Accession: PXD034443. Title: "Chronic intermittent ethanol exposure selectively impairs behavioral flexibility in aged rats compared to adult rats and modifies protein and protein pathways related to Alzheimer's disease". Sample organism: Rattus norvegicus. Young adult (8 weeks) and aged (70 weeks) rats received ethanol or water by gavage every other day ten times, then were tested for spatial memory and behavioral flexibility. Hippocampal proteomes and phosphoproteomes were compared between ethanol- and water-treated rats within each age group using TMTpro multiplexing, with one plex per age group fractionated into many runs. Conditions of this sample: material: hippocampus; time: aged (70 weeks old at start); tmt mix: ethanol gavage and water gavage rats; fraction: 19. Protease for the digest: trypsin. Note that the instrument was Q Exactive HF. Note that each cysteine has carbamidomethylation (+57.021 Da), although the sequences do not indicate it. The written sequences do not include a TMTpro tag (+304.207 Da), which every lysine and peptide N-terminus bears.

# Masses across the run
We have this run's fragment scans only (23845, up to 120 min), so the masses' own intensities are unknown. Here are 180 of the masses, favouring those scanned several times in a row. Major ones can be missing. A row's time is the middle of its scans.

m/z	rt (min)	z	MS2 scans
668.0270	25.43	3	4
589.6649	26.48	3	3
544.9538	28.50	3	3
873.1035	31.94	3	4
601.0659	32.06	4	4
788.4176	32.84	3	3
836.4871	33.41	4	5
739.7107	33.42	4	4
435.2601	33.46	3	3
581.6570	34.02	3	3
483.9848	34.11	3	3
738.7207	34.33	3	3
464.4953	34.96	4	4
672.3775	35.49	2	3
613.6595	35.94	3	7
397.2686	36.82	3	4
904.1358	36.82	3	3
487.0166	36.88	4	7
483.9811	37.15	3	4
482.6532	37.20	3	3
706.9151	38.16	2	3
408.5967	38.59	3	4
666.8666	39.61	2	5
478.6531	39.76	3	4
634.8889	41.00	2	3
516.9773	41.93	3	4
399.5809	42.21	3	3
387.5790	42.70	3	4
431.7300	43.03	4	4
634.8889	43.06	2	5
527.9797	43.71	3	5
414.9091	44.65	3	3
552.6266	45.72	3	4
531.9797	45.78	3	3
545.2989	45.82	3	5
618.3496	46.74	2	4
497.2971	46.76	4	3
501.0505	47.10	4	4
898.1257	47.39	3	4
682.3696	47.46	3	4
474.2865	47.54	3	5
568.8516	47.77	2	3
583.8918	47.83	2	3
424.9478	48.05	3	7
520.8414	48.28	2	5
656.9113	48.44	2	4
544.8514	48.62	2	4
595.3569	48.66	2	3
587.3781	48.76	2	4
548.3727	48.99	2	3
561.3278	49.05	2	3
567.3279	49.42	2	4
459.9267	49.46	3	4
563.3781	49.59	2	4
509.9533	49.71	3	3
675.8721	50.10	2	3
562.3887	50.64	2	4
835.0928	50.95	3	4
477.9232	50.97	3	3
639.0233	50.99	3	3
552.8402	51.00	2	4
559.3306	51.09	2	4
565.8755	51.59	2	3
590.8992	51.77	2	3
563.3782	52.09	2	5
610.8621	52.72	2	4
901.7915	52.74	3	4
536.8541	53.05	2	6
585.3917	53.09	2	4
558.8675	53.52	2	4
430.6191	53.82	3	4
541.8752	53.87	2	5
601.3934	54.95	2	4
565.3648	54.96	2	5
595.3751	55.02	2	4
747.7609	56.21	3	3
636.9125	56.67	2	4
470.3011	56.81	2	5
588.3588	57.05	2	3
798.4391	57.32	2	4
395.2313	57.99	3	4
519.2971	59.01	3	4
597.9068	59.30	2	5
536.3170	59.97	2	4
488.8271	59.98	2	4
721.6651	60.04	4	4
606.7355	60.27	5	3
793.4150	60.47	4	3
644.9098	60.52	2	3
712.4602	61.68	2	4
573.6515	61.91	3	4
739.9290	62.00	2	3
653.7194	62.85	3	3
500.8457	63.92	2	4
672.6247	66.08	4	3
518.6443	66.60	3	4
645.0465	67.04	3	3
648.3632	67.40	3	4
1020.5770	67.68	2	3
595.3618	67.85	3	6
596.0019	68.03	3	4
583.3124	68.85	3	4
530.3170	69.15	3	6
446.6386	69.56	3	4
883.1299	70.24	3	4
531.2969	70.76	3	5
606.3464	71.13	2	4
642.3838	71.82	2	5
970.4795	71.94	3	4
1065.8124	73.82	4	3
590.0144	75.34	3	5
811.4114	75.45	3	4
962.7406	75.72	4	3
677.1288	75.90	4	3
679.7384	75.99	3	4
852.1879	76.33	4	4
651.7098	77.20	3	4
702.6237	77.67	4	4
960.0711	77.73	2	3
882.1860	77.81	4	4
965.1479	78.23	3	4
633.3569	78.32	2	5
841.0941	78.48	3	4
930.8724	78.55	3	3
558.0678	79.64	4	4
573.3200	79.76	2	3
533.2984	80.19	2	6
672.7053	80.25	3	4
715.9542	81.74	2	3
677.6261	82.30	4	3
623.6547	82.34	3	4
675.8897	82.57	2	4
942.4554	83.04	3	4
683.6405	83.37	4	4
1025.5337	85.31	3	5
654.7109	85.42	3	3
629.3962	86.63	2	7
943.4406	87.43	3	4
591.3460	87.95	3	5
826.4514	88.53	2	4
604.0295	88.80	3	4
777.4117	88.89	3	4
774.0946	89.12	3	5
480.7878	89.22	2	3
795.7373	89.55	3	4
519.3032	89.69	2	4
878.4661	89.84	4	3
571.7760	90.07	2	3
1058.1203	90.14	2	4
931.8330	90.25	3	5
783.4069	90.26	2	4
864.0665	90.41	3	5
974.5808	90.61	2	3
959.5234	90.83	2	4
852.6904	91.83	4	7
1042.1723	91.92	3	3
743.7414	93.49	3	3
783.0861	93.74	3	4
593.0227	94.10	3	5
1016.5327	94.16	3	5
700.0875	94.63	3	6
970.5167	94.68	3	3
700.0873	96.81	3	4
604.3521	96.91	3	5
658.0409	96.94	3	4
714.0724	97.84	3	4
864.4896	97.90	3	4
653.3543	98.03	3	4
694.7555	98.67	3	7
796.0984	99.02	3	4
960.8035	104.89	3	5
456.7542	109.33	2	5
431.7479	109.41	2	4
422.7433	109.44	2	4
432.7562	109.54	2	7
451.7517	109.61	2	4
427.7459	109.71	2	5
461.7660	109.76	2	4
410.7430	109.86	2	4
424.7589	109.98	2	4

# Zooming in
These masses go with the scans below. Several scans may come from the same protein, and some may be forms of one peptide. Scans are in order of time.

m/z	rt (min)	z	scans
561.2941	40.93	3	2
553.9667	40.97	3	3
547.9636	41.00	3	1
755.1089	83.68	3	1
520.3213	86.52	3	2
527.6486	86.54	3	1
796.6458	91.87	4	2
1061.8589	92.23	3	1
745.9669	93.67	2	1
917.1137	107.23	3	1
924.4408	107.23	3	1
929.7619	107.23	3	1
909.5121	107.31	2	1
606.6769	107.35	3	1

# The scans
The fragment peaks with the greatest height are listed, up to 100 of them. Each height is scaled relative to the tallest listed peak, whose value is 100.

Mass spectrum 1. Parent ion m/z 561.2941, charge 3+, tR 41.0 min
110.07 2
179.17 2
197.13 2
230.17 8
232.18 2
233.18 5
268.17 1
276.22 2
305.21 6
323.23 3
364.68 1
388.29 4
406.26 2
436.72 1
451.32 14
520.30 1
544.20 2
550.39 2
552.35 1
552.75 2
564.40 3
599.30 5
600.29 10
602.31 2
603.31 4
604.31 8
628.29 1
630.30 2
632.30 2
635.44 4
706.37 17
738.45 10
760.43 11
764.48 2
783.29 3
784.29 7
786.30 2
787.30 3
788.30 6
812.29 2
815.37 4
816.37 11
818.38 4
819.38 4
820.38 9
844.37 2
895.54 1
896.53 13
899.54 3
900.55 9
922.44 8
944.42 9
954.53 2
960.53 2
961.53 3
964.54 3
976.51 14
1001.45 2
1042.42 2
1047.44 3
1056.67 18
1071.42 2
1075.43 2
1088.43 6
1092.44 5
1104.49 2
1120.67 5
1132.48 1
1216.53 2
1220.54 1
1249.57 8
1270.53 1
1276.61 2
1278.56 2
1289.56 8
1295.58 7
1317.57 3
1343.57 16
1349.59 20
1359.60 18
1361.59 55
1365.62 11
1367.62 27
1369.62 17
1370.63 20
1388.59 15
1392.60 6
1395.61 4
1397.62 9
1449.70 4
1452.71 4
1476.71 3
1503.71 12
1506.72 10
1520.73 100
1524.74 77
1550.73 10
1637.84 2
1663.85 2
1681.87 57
Peptide: TNADTDGMVK with a sodium ion in place of a proton (+21.982 Da); the site is not settled
Match confidence: about even
Other candidates: none in contention
From: Dihydrolipoyl dehydrogenase, mitochondrial (Dld, Q6P6R2), if the peptide is right
Ion assignments:
y1	451.32
y2	550.39
y4	738.45
y6	976.51
y9	1276.61
b1	406.26
b2	520.30
b4	706.37
b6	944.42
b7	1001.45
b8	1132.48
y9-NH3 2+	630.30
a8	1104.49
parent	1681.87
intact tag	305.21

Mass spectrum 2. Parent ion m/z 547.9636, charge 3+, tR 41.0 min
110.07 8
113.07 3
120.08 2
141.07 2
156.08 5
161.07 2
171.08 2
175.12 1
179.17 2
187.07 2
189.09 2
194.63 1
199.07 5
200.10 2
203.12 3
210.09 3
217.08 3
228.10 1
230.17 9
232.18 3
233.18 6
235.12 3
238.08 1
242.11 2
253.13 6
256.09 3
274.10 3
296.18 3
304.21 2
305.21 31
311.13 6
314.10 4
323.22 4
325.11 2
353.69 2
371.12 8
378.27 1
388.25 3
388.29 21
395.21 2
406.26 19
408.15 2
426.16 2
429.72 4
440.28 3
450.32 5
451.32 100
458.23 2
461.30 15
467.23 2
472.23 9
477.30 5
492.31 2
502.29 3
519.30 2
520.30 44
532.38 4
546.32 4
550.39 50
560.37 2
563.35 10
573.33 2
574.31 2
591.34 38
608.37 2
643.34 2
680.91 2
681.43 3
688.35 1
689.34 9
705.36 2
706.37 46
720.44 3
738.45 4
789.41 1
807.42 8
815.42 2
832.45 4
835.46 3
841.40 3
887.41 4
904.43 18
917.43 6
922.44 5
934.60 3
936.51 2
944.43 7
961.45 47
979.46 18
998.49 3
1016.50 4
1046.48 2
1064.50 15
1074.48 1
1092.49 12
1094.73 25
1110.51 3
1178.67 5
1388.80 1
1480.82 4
Peptide: unassigned

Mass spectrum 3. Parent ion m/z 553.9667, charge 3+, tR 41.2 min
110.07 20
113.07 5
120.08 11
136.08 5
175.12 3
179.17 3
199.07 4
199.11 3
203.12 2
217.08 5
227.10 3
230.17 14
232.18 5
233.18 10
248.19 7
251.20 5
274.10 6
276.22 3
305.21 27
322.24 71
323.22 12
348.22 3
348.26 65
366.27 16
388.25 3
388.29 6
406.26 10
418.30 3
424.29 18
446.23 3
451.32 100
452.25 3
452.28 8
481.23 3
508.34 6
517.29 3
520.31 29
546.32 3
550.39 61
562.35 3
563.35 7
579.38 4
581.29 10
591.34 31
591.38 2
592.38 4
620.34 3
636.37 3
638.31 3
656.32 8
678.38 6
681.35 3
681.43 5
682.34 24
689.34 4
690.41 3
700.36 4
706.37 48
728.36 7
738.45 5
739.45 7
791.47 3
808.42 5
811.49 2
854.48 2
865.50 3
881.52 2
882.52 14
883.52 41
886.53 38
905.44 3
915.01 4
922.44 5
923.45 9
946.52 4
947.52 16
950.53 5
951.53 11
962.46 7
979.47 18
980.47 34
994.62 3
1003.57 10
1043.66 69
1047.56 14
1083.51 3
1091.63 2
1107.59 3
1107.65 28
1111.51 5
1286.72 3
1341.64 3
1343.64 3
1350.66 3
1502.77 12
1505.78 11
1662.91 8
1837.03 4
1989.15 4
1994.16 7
Peptide: TNADTDGMVK
Match confidence: almost certain
Other candidates: none in contention
From: Dihydrolipoyl dehydrogenase, mitochondrial (Dld, Q6P6R2)
Ion assignments:
y1	451.32
y2	550.39
y3	681.43
y4	738.45
b1	406.26
b2	520.31
b3	591.34
b4	706.37
b6	922.44
b7	979.47
b4-NH3	689.34
a3	563.35
internal-TDG	274.10
intact tag	305.21

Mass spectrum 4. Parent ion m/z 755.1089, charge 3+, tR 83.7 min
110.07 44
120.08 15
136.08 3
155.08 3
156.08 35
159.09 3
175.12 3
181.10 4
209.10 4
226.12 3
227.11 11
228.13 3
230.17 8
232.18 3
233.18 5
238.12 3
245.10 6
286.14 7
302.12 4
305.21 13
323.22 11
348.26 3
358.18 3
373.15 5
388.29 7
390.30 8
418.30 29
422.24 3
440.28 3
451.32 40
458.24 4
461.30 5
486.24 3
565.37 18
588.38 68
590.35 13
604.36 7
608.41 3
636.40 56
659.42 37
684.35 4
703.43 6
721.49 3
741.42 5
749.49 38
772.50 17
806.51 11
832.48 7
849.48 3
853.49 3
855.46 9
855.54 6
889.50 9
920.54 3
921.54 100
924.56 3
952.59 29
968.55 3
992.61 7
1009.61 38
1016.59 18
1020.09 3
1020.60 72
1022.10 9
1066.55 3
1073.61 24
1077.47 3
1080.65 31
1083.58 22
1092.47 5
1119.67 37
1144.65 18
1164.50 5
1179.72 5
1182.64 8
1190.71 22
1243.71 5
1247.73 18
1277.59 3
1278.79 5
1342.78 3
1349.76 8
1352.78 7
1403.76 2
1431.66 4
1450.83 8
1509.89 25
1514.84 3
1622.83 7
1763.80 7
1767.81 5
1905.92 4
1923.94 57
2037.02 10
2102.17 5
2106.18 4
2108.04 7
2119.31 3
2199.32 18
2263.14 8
Peptide: IFAIGDVVAGPM[Oxidation]LAHK
Match confidence: highly likely
Other candidates: IFAIGDVVAGP[Oxidation]MLAHK - less likely
From: Dihydrolipoyl dehydrogenase, mitochondrial (Dld, Q6P6R2)
Ion assignments for the first candidate:
y1	451.32
y2	588.38
y3	659.42
y4	772.50
y6	1016.59
y7	1073.61
y8	1144.65
y9	1243.71
y10	1342.78
y12	1514.84
b1	418.30
b2	565.37
b3	636.40
b4	749.49
b5	806.51
b6	921.54
b7	1020.60
b8	1119.67
b9	1190.71
b10	1247.73
y5-CH4SO	855.54
y6-CH4SO	952.59
y7-CH4SO	1009.61
y8-CH4SO	1080.65
y9-CH4SO	1179.72
y10-CH4SO	1278.79
y12-CH4SO	1450.83
a1	390.30
a3	608.41
a4	721.49
a7	992.61
internal-GP	155.08
internal-AH	209.10
internal-AGP	226.12
internal-VAG	228.13
internal-PM[Oxidation]	245.10
internal-IGD	286.14
internal-GPM[Oxidation]	302.12
internal-PM[Oxidation]L	358.18
internal-AGPM[Oxidation]	373.15
imm(H)	110.07
imm(F)	120.08
intact tag	305.21

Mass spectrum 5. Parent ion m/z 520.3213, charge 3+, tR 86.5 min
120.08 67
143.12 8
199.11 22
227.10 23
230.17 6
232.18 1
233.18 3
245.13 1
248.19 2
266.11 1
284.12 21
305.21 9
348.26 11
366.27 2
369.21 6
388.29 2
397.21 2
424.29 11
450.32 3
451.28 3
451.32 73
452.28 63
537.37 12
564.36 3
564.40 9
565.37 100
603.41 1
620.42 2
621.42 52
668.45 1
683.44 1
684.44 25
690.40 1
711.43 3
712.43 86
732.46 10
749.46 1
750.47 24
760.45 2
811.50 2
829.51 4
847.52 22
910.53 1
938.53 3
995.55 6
Peptide: FLFPEGIK
Match confidence: almost certain
Other candidates: none in contention
From: Cytosolic 10-formyltetrahydrofolate dehydrogenase (Aldh1l1, P28037)
Ion assignments:
y1	451.32
y2	564.40
y3	621.42
y4	750.47
y5	847.52
b1	452.28
b2	565.37
b3	712.43
b5	938.53
b6	995.55
y3-H2O	603.41
y4-H2O	732.46
y5-H2O	829.51
a1	424.29
a2	537.37
a3	684.44
a5	910.53
internal-PE-CO	199.11
internal-PE	227.10
internal-FP	245.13
internal-PEG-H2O	266.11
internal-PEG	284.12
internal-PEGI	397.21
imm(F)	120.08
intact tag	305.21

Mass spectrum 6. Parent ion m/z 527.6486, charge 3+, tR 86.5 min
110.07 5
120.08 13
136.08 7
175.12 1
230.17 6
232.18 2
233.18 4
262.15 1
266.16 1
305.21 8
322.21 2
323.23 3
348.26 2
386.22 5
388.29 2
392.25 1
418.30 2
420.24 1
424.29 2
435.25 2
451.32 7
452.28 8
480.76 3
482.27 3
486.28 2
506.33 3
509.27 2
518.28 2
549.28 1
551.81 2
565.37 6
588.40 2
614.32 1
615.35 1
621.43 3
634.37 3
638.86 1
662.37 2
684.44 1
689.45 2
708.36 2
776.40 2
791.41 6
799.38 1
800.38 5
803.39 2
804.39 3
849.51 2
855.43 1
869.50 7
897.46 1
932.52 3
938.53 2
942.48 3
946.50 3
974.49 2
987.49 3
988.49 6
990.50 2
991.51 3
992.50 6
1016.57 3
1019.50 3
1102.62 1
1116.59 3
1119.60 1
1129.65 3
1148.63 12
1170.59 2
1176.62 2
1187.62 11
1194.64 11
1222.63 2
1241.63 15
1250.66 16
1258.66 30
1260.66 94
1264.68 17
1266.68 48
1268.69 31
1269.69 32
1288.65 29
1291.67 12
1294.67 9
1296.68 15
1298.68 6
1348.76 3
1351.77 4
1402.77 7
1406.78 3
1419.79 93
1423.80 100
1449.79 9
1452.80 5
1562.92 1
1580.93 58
Peptide: FLFPEGIK, carrying a sodium ion in place of a proton (+21.982 Da) at an undetermined site
Match confidence: about even
Other candidates: none in contention
From: Cytosolic 10-formyltetrahydrofolate dehydrogenase (Aldh1l1, P28037), if the peptide is right
Ion assignments:
y1	451.32
y3	621.43
y5	869.50
y5 2+	435.25
y6	1016.57
y7	1129.65
b1	452.28
b2	565.37
a1	424.29
a3	684.44
parent	1580.93
imm(F)	120.08
intact tag	305.21

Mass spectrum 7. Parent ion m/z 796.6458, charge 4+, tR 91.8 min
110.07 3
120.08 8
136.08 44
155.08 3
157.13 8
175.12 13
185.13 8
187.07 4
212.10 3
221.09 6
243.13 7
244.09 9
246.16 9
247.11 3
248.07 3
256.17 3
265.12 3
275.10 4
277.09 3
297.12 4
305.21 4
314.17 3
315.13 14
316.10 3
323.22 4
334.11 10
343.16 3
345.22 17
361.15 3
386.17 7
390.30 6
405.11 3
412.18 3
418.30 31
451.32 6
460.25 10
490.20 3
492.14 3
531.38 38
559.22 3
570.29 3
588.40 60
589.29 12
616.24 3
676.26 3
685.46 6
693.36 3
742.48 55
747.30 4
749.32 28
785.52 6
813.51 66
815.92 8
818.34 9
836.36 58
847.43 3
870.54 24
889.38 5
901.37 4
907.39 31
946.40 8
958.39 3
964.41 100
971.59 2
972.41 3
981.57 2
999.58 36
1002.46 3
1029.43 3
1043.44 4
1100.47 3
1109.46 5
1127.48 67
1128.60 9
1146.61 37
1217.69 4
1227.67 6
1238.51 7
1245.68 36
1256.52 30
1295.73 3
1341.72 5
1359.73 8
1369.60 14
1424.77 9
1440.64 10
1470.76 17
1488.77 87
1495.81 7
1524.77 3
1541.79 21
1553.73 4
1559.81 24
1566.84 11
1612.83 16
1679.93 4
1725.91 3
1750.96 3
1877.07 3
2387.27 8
Peptide: ILGPGAGEM[Oxidation]VNEAALALEYGASCEDVAR
Match confidence: almost certain
Other candidates: none in contention
From: Dihydrolipoyl dehydrogenase, mitochondrial (Dld, Q6P6R2)
Ion assignments:
y1	175.12
y2	246.16
y3	345.22
y4	460.25
y5	589.29
y6	749.32
y7	836.36
y8	907.39
y9	964.41
y10	1127.48
y11	1256.52
y12	1369.60
y13	1440.64
y14	1553.73
b1	418.30
b2	531.38
b3	588.40
b4	685.46
b5	742.48
b6	813.51
b7	870.54
b8	999.58
b9	1146.61
b10	1245.68
b11	1359.73
b12	1488.77
b13	1559.81
y8-H2O	889.38
y9-H2O	946.40
y10-H2O	1109.46
y11-H2O	1238.51
b8-H2O	981.57
b9-H2O	1128.60
b10-H2O	1227.67
b11-CH4SO	1295.73
b11-H2O	1341.72
b12-CH4SO	1424.77
b12-H2O	1470.76
b13-CH4SO	1495.81
b13-H2O	1541.79
b14-CH4SO	1566.84
b14-H2O	1612.83
b15-CH4SO	1679.93
b15-H2O	1725.91
b16-CH4SO	1750.96
a1	390.30
a6	785.52
a8	971.59
a10	1217.69
internal-GP	155.08
internal-AL-CO	157.13
internal-AL	185.13
internal-GE	187.07
internal-GPG	212.10
internal-YG	221.09
internal-LE	243.13
internal-NE	244.09
internal-SC	248.07
internal-AAL	256.17
internal-EM[Oxidation]	277.09
internal-NEA-H2O	297.12
internal-ALE	314.17
internal-NEA	315.13
internal-GEM[Oxidation]-H2O	316.10
internal-GEM[Oxidation]	334.11
internal-VNE	343.16
internal-M[Oxidation]VN	361.15
internal-NEAA	386.17
internal-CED	405.11
internal-PGAGE	412.18
internal-EM[Oxidation]VN	490.20
internal-SCED	492.14
internal-PGAGEM[Oxidation]	559.22
imm(Y)	136.08
intact tag	305.21

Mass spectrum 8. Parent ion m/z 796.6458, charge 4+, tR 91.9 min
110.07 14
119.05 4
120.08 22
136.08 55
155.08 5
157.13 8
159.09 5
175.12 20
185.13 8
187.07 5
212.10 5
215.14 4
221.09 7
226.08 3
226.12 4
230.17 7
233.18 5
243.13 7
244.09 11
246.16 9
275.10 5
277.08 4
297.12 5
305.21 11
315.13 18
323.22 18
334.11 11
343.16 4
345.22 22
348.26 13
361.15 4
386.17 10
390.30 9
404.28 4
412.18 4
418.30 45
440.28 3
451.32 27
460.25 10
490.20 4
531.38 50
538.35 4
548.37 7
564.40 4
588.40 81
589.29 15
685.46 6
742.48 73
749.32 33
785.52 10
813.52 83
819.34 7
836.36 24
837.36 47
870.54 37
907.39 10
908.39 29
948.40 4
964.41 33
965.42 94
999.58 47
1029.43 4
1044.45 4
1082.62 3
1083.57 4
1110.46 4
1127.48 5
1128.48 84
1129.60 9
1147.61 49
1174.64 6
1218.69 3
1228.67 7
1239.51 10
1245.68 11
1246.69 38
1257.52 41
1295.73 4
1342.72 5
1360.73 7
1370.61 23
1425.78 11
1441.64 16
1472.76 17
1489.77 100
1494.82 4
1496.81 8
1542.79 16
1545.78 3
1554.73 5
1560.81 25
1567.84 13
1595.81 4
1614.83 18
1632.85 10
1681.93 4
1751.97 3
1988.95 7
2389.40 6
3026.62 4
The same precursor as scan 7 and at about the same time. Recurring here: that scan's y3, y4, y5, y6, y7, y8, y9 and y10.
Peptide: ILGPGAGEM[Oxidation]VNEAALALEYGASCEDVAR
Match confidence: almost certain
Other candidates: none in contention
From: Dihydrolipoyl dehydrogenase, mitochondrial (Dld, Q6P6R2)
Ion assignments:
y1	175.12
y2	246.16
y3	345.22
y4	460.25
y5	589.29
y6	749.32
y7	836.36
y8	907.39
y9	964.41
y10	1127.48
b1	418.30
b2	531.38
b3	588.40
b4	685.46
b5	742.48
b6	813.52
b7	870.54
b8	999.58
b10	1245.68
y7-NH3	819.34
b9-CH4SO	1082.62
b11-CH4SO	1295.73
b13-NH3	1542.79
a1	390.30
a6	785.52
internal-GP	155.08
internal-AL-CO	157.13
internal-AL	185.13
internal-GE	187.07
internal-GPG	212.10
internal-LE-CO	215.14
internal-YG	221.09
internal-NE-H2O	226.08
internal-PGA	226.12
internal-LE	243.13
internal-NE	244.09
internal-EM[Oxidation]	277.08
internal-NEA-H2O	297.12
internal-NEA	315.13
internal-GEM[Oxidation]	334.11
internal-VNE	343.16
internal-M[Oxidation]VN	361.15
internal-NEAA	386.17
internal-PGAGE	412.18
internal-EM[Oxidation]VN	490.20
imm(Y)	136.08
intact tag	305.21

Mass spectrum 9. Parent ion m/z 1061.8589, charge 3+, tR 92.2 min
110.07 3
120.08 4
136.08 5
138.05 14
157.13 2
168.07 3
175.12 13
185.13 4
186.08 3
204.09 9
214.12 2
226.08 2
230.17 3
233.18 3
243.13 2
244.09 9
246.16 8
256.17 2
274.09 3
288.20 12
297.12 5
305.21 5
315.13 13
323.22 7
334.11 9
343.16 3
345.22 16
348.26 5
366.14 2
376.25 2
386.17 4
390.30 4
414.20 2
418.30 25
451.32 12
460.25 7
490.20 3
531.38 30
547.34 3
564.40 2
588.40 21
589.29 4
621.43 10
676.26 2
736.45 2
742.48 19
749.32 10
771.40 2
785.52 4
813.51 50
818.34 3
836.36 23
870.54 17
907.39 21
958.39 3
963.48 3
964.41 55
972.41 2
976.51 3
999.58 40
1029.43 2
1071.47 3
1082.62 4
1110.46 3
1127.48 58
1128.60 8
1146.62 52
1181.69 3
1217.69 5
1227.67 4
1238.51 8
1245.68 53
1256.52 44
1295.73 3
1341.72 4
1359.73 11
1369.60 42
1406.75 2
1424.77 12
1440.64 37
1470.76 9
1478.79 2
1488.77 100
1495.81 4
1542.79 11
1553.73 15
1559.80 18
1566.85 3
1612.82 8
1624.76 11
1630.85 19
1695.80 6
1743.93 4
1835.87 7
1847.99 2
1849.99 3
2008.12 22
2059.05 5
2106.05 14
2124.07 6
Same neutral mass as scan 7, in a different charge state and at about the same time. Shared peaks include that scan's y7, y8, y9, y10, y11, y12, y13 and y14.
Peptide: ILGPGAGEM[Oxidation]VNEAALALEYGASCEDVAR
Match confidence: almost certain
Other candidates: none in contention
From: Dihydrolipoyl dehydrogenase, mitochondrial (Dld, Q6P6R2)
Ion assignments:
y1	175.12
y2	246.16
y3	345.22
y4	460.25
y5	589.29
y6	749.32
y7	836.36
y8	907.39
y9	964.41
y10	1127.48
y11	1256.52
y12	1369.60
y13	1440.64
y14	1553.73
y15	1624.76
y16	1695.80
b1	418.30
b2	531.38
b3	588.40
b5	742.48
b6	813.51
b7	870.54
b8	999.58
b9	1146.62
b10	1245.68
b11	1359.73
b12	1488.77
b13	1559.80
b14	1630.85
b15	1743.93
y7-H2O	818.34
y10-NH3	1110.46
y11-H2O	1238.51
b9-CH4SO	1082.62
b9-H2O	1128.60
b10-CH4SO	1181.69
b10-H2O	1227.67
b11-CH4SO	1295.73
b11-H2O	1341.72
b12-CH4SO	1424.77
b12-H2O	1470.76
b13-CH4SO	1495.81
b13-NH3	1542.79
b14-CH4SO	1566.85
b14-H2O	1612.82
a1	390.30
a6	785.52
a10	1217.69
internal-AL-CO	157.13
internal-AL	185.13
internal-VN	214.12
internal-NE-H2O	226.08
internal-LE	243.13
internal-NE	244.09
internal-AAL	256.17
internal-NEA-H2O	297.12
internal-NEA	315.13
internal-GEM[Oxidation]	334.11
internal-VNE	343.16
internal-NEAA	386.17
internal-VNEA	414.20
internal-EM[Oxidation]VN	490.20
imm(Y)	136.08
intact tag	305.21

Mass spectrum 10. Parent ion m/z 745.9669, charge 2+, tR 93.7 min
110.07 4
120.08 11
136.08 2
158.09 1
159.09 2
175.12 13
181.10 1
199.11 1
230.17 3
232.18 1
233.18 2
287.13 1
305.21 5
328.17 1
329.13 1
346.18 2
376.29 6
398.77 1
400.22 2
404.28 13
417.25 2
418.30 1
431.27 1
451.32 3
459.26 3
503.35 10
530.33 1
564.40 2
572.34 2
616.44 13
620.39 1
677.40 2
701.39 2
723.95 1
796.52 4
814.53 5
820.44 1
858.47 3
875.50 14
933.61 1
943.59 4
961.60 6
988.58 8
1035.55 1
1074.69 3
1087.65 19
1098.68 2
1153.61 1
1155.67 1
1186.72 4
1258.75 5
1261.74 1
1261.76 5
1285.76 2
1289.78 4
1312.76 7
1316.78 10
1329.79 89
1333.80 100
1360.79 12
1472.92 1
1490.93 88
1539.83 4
Peptide: VVLPTFILER
Match confidence: almost certain
Other candidates: none in contention
From: Oxysterol-binding protein (Osbpl9, A0A8I6ANM6)
Ion assignments:
y1	175.12
y3	417.25
y4	530.33
y5	677.40
y7	875.50
y8	988.58
y9	1087.65
b1	404.28
b2	503.35
b3	616.44
b5	814.53
b6	961.60
b7	1074.69
y1-NH3	158.09
y2-NH3	287.13
y3-NH3	400.22
y7-NH3	858.47
b5-H2O	796.52
b6-H2O	943.59
a1	376.29
a6	933.61
parent	1490.93
internal-PTF-H2O	328.17
internal-PTF	346.18
internal-LPTF	459.26
internal-PTFIL	572.34
internal-PTFILE	701.39
imm(F)	120.08
intact tag	305.21

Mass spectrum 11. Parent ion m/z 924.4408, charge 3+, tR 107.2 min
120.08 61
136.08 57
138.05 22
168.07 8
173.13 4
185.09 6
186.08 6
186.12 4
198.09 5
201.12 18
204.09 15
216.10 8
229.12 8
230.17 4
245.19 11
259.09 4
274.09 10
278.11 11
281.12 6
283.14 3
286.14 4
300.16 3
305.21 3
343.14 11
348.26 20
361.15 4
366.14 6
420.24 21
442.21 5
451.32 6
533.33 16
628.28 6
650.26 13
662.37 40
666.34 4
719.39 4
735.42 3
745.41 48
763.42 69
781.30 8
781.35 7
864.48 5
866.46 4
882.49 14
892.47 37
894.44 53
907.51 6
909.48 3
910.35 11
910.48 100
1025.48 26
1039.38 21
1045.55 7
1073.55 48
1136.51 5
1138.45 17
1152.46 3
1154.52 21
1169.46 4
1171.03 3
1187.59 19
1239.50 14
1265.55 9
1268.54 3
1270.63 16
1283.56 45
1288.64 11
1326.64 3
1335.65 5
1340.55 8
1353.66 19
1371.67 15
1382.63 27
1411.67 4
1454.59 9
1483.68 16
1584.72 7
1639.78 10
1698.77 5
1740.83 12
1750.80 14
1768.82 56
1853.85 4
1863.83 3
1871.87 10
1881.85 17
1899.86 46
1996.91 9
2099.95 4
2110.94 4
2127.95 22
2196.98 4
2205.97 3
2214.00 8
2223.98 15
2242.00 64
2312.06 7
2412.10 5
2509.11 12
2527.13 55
Peptide: DIETFYNTTVEEMPMNVADLI with a sodium ion in place of a proton (+21.982 Da); the site is not settled
Match confidence: highly likely
Other candidates: none in contention
From: Eukaryotic initiation factor 4A-II (Eif4a2, Q5RKI1)
Ion assignments:
y2	245.19
y11	1283.56
y12	1382.63
y13	1483.68
y14	1584.72
y15	1698.77
b1	420.24
b2	533.33
b3	662.37
b4	763.42
b5	910.48
b6	1073.55
b7	1187.59
b8	1288.64
b11	1639.78
b12	1768.82
b13	1899.86
b14	1996.91
b15	2127.95
b16	2242.00
b18	2412.10
b19	2527.13
y11-H2O	1265.55
b4-H2O	745.41
b5-H2O	892.47
b8-H2O	1270.63
b9-H2O	1371.67
b12-H2O	1750.80
b13-H2O	1881.85
b15-NH3	2110.94
b16-H2O	2223.98
b19-H2O	2509.11
a4	735.42
a5	882.49
a6	1045.55
a12	1740.83
a13	1871.87
a15	2099.95
a16	2214.00
internal-TV-CO	173.13
internal-NT-H2O	198.09
internal-TV	201.12
internal-NT	216.10
internal-DL	229.12
internal-YN	278.11
internal-VAD	286.14
internal-ADL	300.16
internal-PMN	343.14
internal-PMNV	442.21
internal-PMNVAD	628.28
imm(F)	120.08
imm(Y)	136.08
intact tag	305.21

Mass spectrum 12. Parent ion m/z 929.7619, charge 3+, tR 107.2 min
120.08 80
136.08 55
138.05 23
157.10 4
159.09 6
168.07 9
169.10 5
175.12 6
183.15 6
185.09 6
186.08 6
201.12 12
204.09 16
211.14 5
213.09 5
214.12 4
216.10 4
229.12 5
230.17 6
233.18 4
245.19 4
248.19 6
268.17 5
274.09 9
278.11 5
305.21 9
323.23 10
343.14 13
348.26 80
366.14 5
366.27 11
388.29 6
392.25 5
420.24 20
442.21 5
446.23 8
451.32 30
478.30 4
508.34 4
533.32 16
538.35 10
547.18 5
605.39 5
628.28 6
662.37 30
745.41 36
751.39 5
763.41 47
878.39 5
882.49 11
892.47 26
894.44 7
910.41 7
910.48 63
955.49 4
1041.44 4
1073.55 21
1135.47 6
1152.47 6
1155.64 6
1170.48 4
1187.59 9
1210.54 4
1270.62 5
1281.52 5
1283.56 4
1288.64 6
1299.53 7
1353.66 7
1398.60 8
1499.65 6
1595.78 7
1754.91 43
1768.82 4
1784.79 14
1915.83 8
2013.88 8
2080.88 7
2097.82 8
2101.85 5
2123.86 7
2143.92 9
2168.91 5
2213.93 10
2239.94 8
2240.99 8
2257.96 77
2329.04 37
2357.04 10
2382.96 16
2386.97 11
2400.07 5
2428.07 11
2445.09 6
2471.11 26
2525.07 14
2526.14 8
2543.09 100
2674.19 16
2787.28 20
Compared with scan 11, the neutral mass is about 15.96 Da heavier. Recurring here: scan 11's b2, b3, b4, b5, b6, b7, b8 and y2. Moved by the same mass: that scan's b12 to 1784.79, b13 to 1915.83, b15 to 2143.92, b16 to 2257.96, b18 to 2428.07.
Peptide: DIETFYNTTVEEMPMNVADLI + a calcium ion in place of two protons (+37.947 Da) (site open)
Match confidence: highly likely
Other candidates: none in contention
From: Eukaryotic initiation factor 4A-II (Eif4a2, Q5RKI1)
Ion assignments:
y2	245.19
y10	1170.48
y11	1299.53
y12	1398.60
y13	1499.65
b1	420.24
b2	533.32
b3	662.37
b4	763.41
b5	910.48
b6	1073.55
b7	1187.59
b8	1288.64
b12	1784.79
b13	1915.83
b15	2143.92
b16	2257.96
b17	2357.04
b18	2428.07
b19	2543.09
y10-H2O	1152.47
y11-H2O	1281.52
b4-H2O	745.41
b5-H2O	892.47
b8-H2O	1270.62
b16-H2O	2239.94
b19-H2O	2525.07
a1	392.25
a5	882.49
a17	2329.04
a18	2400.07
parent	2787.28
internal-TV	201.12
internal-NV	214.12
internal-NT	216.10
internal-VE	229.12
internal-YN	278.11
internal-PMN	343.14
internal-PMNV	442.21
internal-PMNVAD	628.28
imm(F)	120.08
imm(Y)	136.08
intact tag	305.21

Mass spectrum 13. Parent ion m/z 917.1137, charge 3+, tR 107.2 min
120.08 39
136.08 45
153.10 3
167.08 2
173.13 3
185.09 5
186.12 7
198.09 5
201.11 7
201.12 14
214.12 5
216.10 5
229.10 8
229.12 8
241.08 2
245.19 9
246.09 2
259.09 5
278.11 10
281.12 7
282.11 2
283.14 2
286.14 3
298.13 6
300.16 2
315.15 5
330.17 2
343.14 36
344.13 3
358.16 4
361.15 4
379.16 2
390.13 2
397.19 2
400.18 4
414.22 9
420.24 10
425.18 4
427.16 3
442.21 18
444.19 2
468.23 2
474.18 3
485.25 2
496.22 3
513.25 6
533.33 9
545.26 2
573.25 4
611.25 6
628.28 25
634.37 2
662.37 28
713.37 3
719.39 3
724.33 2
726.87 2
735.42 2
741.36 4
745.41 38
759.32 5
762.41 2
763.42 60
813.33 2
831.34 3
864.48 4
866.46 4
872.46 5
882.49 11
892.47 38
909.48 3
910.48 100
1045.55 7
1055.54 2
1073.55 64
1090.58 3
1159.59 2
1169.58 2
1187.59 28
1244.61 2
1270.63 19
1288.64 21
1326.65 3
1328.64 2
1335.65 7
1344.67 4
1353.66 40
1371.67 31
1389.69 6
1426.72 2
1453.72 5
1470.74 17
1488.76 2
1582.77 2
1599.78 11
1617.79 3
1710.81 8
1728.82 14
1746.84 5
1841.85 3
Against scan 11, the neutral mass is about 21.98 Da lighter. The peaks in common include that scan's b2, b3, b4, b5, b6, b7, b8 and y2. Shifted by that mass: scan 11's b11 to 1617.79, b12 to 1746.84.
Peptide: DIETFYNTTVEEMPMNVADLI
Match confidence: almost certain
Other candidates: none in contention
From: Eukaryotic initiation factor 4A-II (Eif4a2, Q5RKI1)
Ion assignments:
y2	245.19
y8	872.46
b1	420.24
b2	533.33
b3	662.37
b4	763.42
b5	910.48
b6	1073.55
b7	1187.59
b8	1288.64
b9	1389.69
b10	1488.76
b11	1617.79
b12	1746.84
b4-H2O	745.41
b5-H2O	892.47
b6-H2O	1055.54
b7-H2O	1169.58
b8-H2O	1270.63
b9-H2O	1371.67
b10-H2O	1470.74
b11-H2O	1599.78
b12-H2O	1728.82
a3	634.37
a4	735.42
a5	882.49
a6	1045.55
a7	1159.59
internal-TV-CO	173.13
internal-NV-CO	186.12
internal-NT-H2O	198.09
internal-MP-CO	201.11
internal-TV	201.12
internal-NV	214.12
internal-NT	216.10
internal-MP	229.10
internal-VE	229.12
internal-EE-H2O	241.08
internal-MN	246.09
internal-EE	259.09
internal-YN	278.11
internal-VAD	286.14
internal-ADL	300.16
internal-TVE	330.17
internal-PMN	343.14
internal-VEE	358.16
internal-YNT-H2O	361.15
internal-YNT	379.16
internal-EEM	390.13
internal-NVAD	400.18
internal-FYN	425.18
internal-PMNV	442.21
internal-MPMN	474.18
internal-PMNVA	513.25
internal-PMNVAD	628.28
imm(F)	120.08
imm(Y)	136.08

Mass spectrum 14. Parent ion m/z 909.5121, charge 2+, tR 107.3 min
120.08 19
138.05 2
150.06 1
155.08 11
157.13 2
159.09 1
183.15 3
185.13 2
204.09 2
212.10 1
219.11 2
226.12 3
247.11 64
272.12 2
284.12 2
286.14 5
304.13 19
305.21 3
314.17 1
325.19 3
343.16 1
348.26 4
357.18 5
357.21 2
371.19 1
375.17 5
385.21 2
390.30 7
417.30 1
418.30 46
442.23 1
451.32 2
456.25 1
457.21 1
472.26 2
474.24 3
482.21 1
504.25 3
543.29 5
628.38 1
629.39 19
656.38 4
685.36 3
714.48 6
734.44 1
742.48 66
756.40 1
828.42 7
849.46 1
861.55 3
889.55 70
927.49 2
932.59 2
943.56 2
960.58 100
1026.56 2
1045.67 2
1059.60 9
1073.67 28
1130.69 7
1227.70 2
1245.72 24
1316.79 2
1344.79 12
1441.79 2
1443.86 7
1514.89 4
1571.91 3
Peptide: IPNIFAIGDVVAGPM
Match confidence: almost certain
Other candidates: none in contention
From: Dihydrolipoyl dehydrogenase, mitochondrial (Dld, Q6P6R2)
Ion assignments:
y1	150.06
y2	247.11
y3	304.13
y4	375.17
y5	474.24
b1	418.30
b3	629.39
b4	742.48
b5	889.55
b6	960.58
b7	1073.67
b8	1130.69
b9	1245.72
b10	1344.79
b11	1443.86
b12	1514.89
b13	1571.91
b6-NH3	943.56
b9-H2O	1227.70
a1	390.30
a4	714.48
a5	861.55
a6	932.59
a7	1045.67
a10	1316.79
internal-GP	155.08
internal-AI-CO	157.13
internal-AI	185.13
internal-PN	212.10
internal-FA	219.11
internal-AGP	226.12
internal-GDV	272.12
internal-IGD	286.14
internal-PNI	325.19
internal-AIGD	357.18
internal-GDVV	371.19
internal-IGDV	385.21
internal-PNIF	472.26
internal-PNIFA	543.29
internal-PNIFAI	656.38
imm(F)	120.08
intact tag	305.21

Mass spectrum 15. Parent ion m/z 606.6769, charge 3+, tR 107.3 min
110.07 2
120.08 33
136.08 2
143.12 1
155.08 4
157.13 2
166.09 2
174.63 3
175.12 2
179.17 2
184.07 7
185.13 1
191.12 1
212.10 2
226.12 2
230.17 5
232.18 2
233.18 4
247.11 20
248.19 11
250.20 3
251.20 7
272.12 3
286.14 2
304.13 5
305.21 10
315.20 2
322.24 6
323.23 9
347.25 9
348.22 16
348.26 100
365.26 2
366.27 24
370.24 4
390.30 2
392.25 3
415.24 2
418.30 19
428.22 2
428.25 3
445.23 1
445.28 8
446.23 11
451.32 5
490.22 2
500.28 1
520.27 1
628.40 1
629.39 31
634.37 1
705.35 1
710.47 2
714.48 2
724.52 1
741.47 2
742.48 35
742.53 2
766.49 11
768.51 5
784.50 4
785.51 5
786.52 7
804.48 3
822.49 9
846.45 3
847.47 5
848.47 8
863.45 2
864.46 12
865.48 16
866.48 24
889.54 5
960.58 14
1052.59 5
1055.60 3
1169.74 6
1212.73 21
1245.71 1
The same neutral mass as scan 14, at another charge and at about the same time. Shared peaks include that scan's b1, b3, b4, b5, b6, b9, y2 and y3.
Peptide: IPNIFAIGDVVAGPM
Match confidence: almost certain
Other candidates: none in contention
From: Dihydrolipoyl dehydrogenase, mitochondrial (Dld, Q6P6R2)
Ion assignments:
y2	247.11
y3	304.13
b1	418.30
b3	629.39
b4	742.48
b5	889.54
b6	960.58
b9	1245.71
a1	390.30
a4	714.48
internal-AGP	226.12
internal-GDV	272.12
internal-IGD	286.14
imm(F)	120.08
intact tag	305.21

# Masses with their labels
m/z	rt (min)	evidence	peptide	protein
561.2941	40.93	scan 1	TNADTDGMVK with a sodium ion in place of a proton (+21.982 Da); the site is not settled (only a guess)	Dld, if the peptide is right
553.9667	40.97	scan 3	TNADTDGMVK	Dld
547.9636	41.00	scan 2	no label	-
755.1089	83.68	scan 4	IFAIGDVVAGPM[Oxidation]LAHK (site uncertain)	Dld
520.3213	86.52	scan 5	FLFPEGIK	Aldh1l1
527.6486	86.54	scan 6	FLFPEGIK with a sodium ion in place of a proton (+21.982 Da); the site is not settled (only a guess)	Aldh1l1, if the peptide is right
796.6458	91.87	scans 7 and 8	ILGPGAGEM[Oxidation]VNEAALALEYGASCEDVAR	Dld
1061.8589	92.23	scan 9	ILGPGAGEM[Oxidation]VNEAALALEYGASCEDVAR	Dld
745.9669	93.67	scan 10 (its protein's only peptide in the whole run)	VVLPTFILER	Osbpl9 (rests on one peptide)
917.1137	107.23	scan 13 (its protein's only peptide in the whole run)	DIETFYNTTVEEMPMNVADLI	Eif4a2 (rests on one peptide)
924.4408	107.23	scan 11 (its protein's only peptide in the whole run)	DIETFYNTTVEEMPMNVADLI with a sodium ion in place of a proton (+21.982 Da) (unlocalised)	Eif4a2 (rests on one peptide)
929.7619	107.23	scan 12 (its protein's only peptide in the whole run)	DIETFYNTTVEEMPMNVADLI and a calcium ion in place of two protons (+37.947 Da), position not fixed by the fragments	Eif4a2 (rests on one peptide)
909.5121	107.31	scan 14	IPNIFAIGDVVAGPM	Dld
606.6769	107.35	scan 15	IPNIFAIGDVVAGPM	Dld

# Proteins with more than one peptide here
- Scans 3, 4, 7, 8, 9, 14 and 15: 4 peptides of Dihydrolipoyl dehydrogenase, mitochondrial (Dld, Q6P6R2). These scans cover residues 347-365, 431-440 and 455-482 of its 509 residues. Scan 1 may belong here too.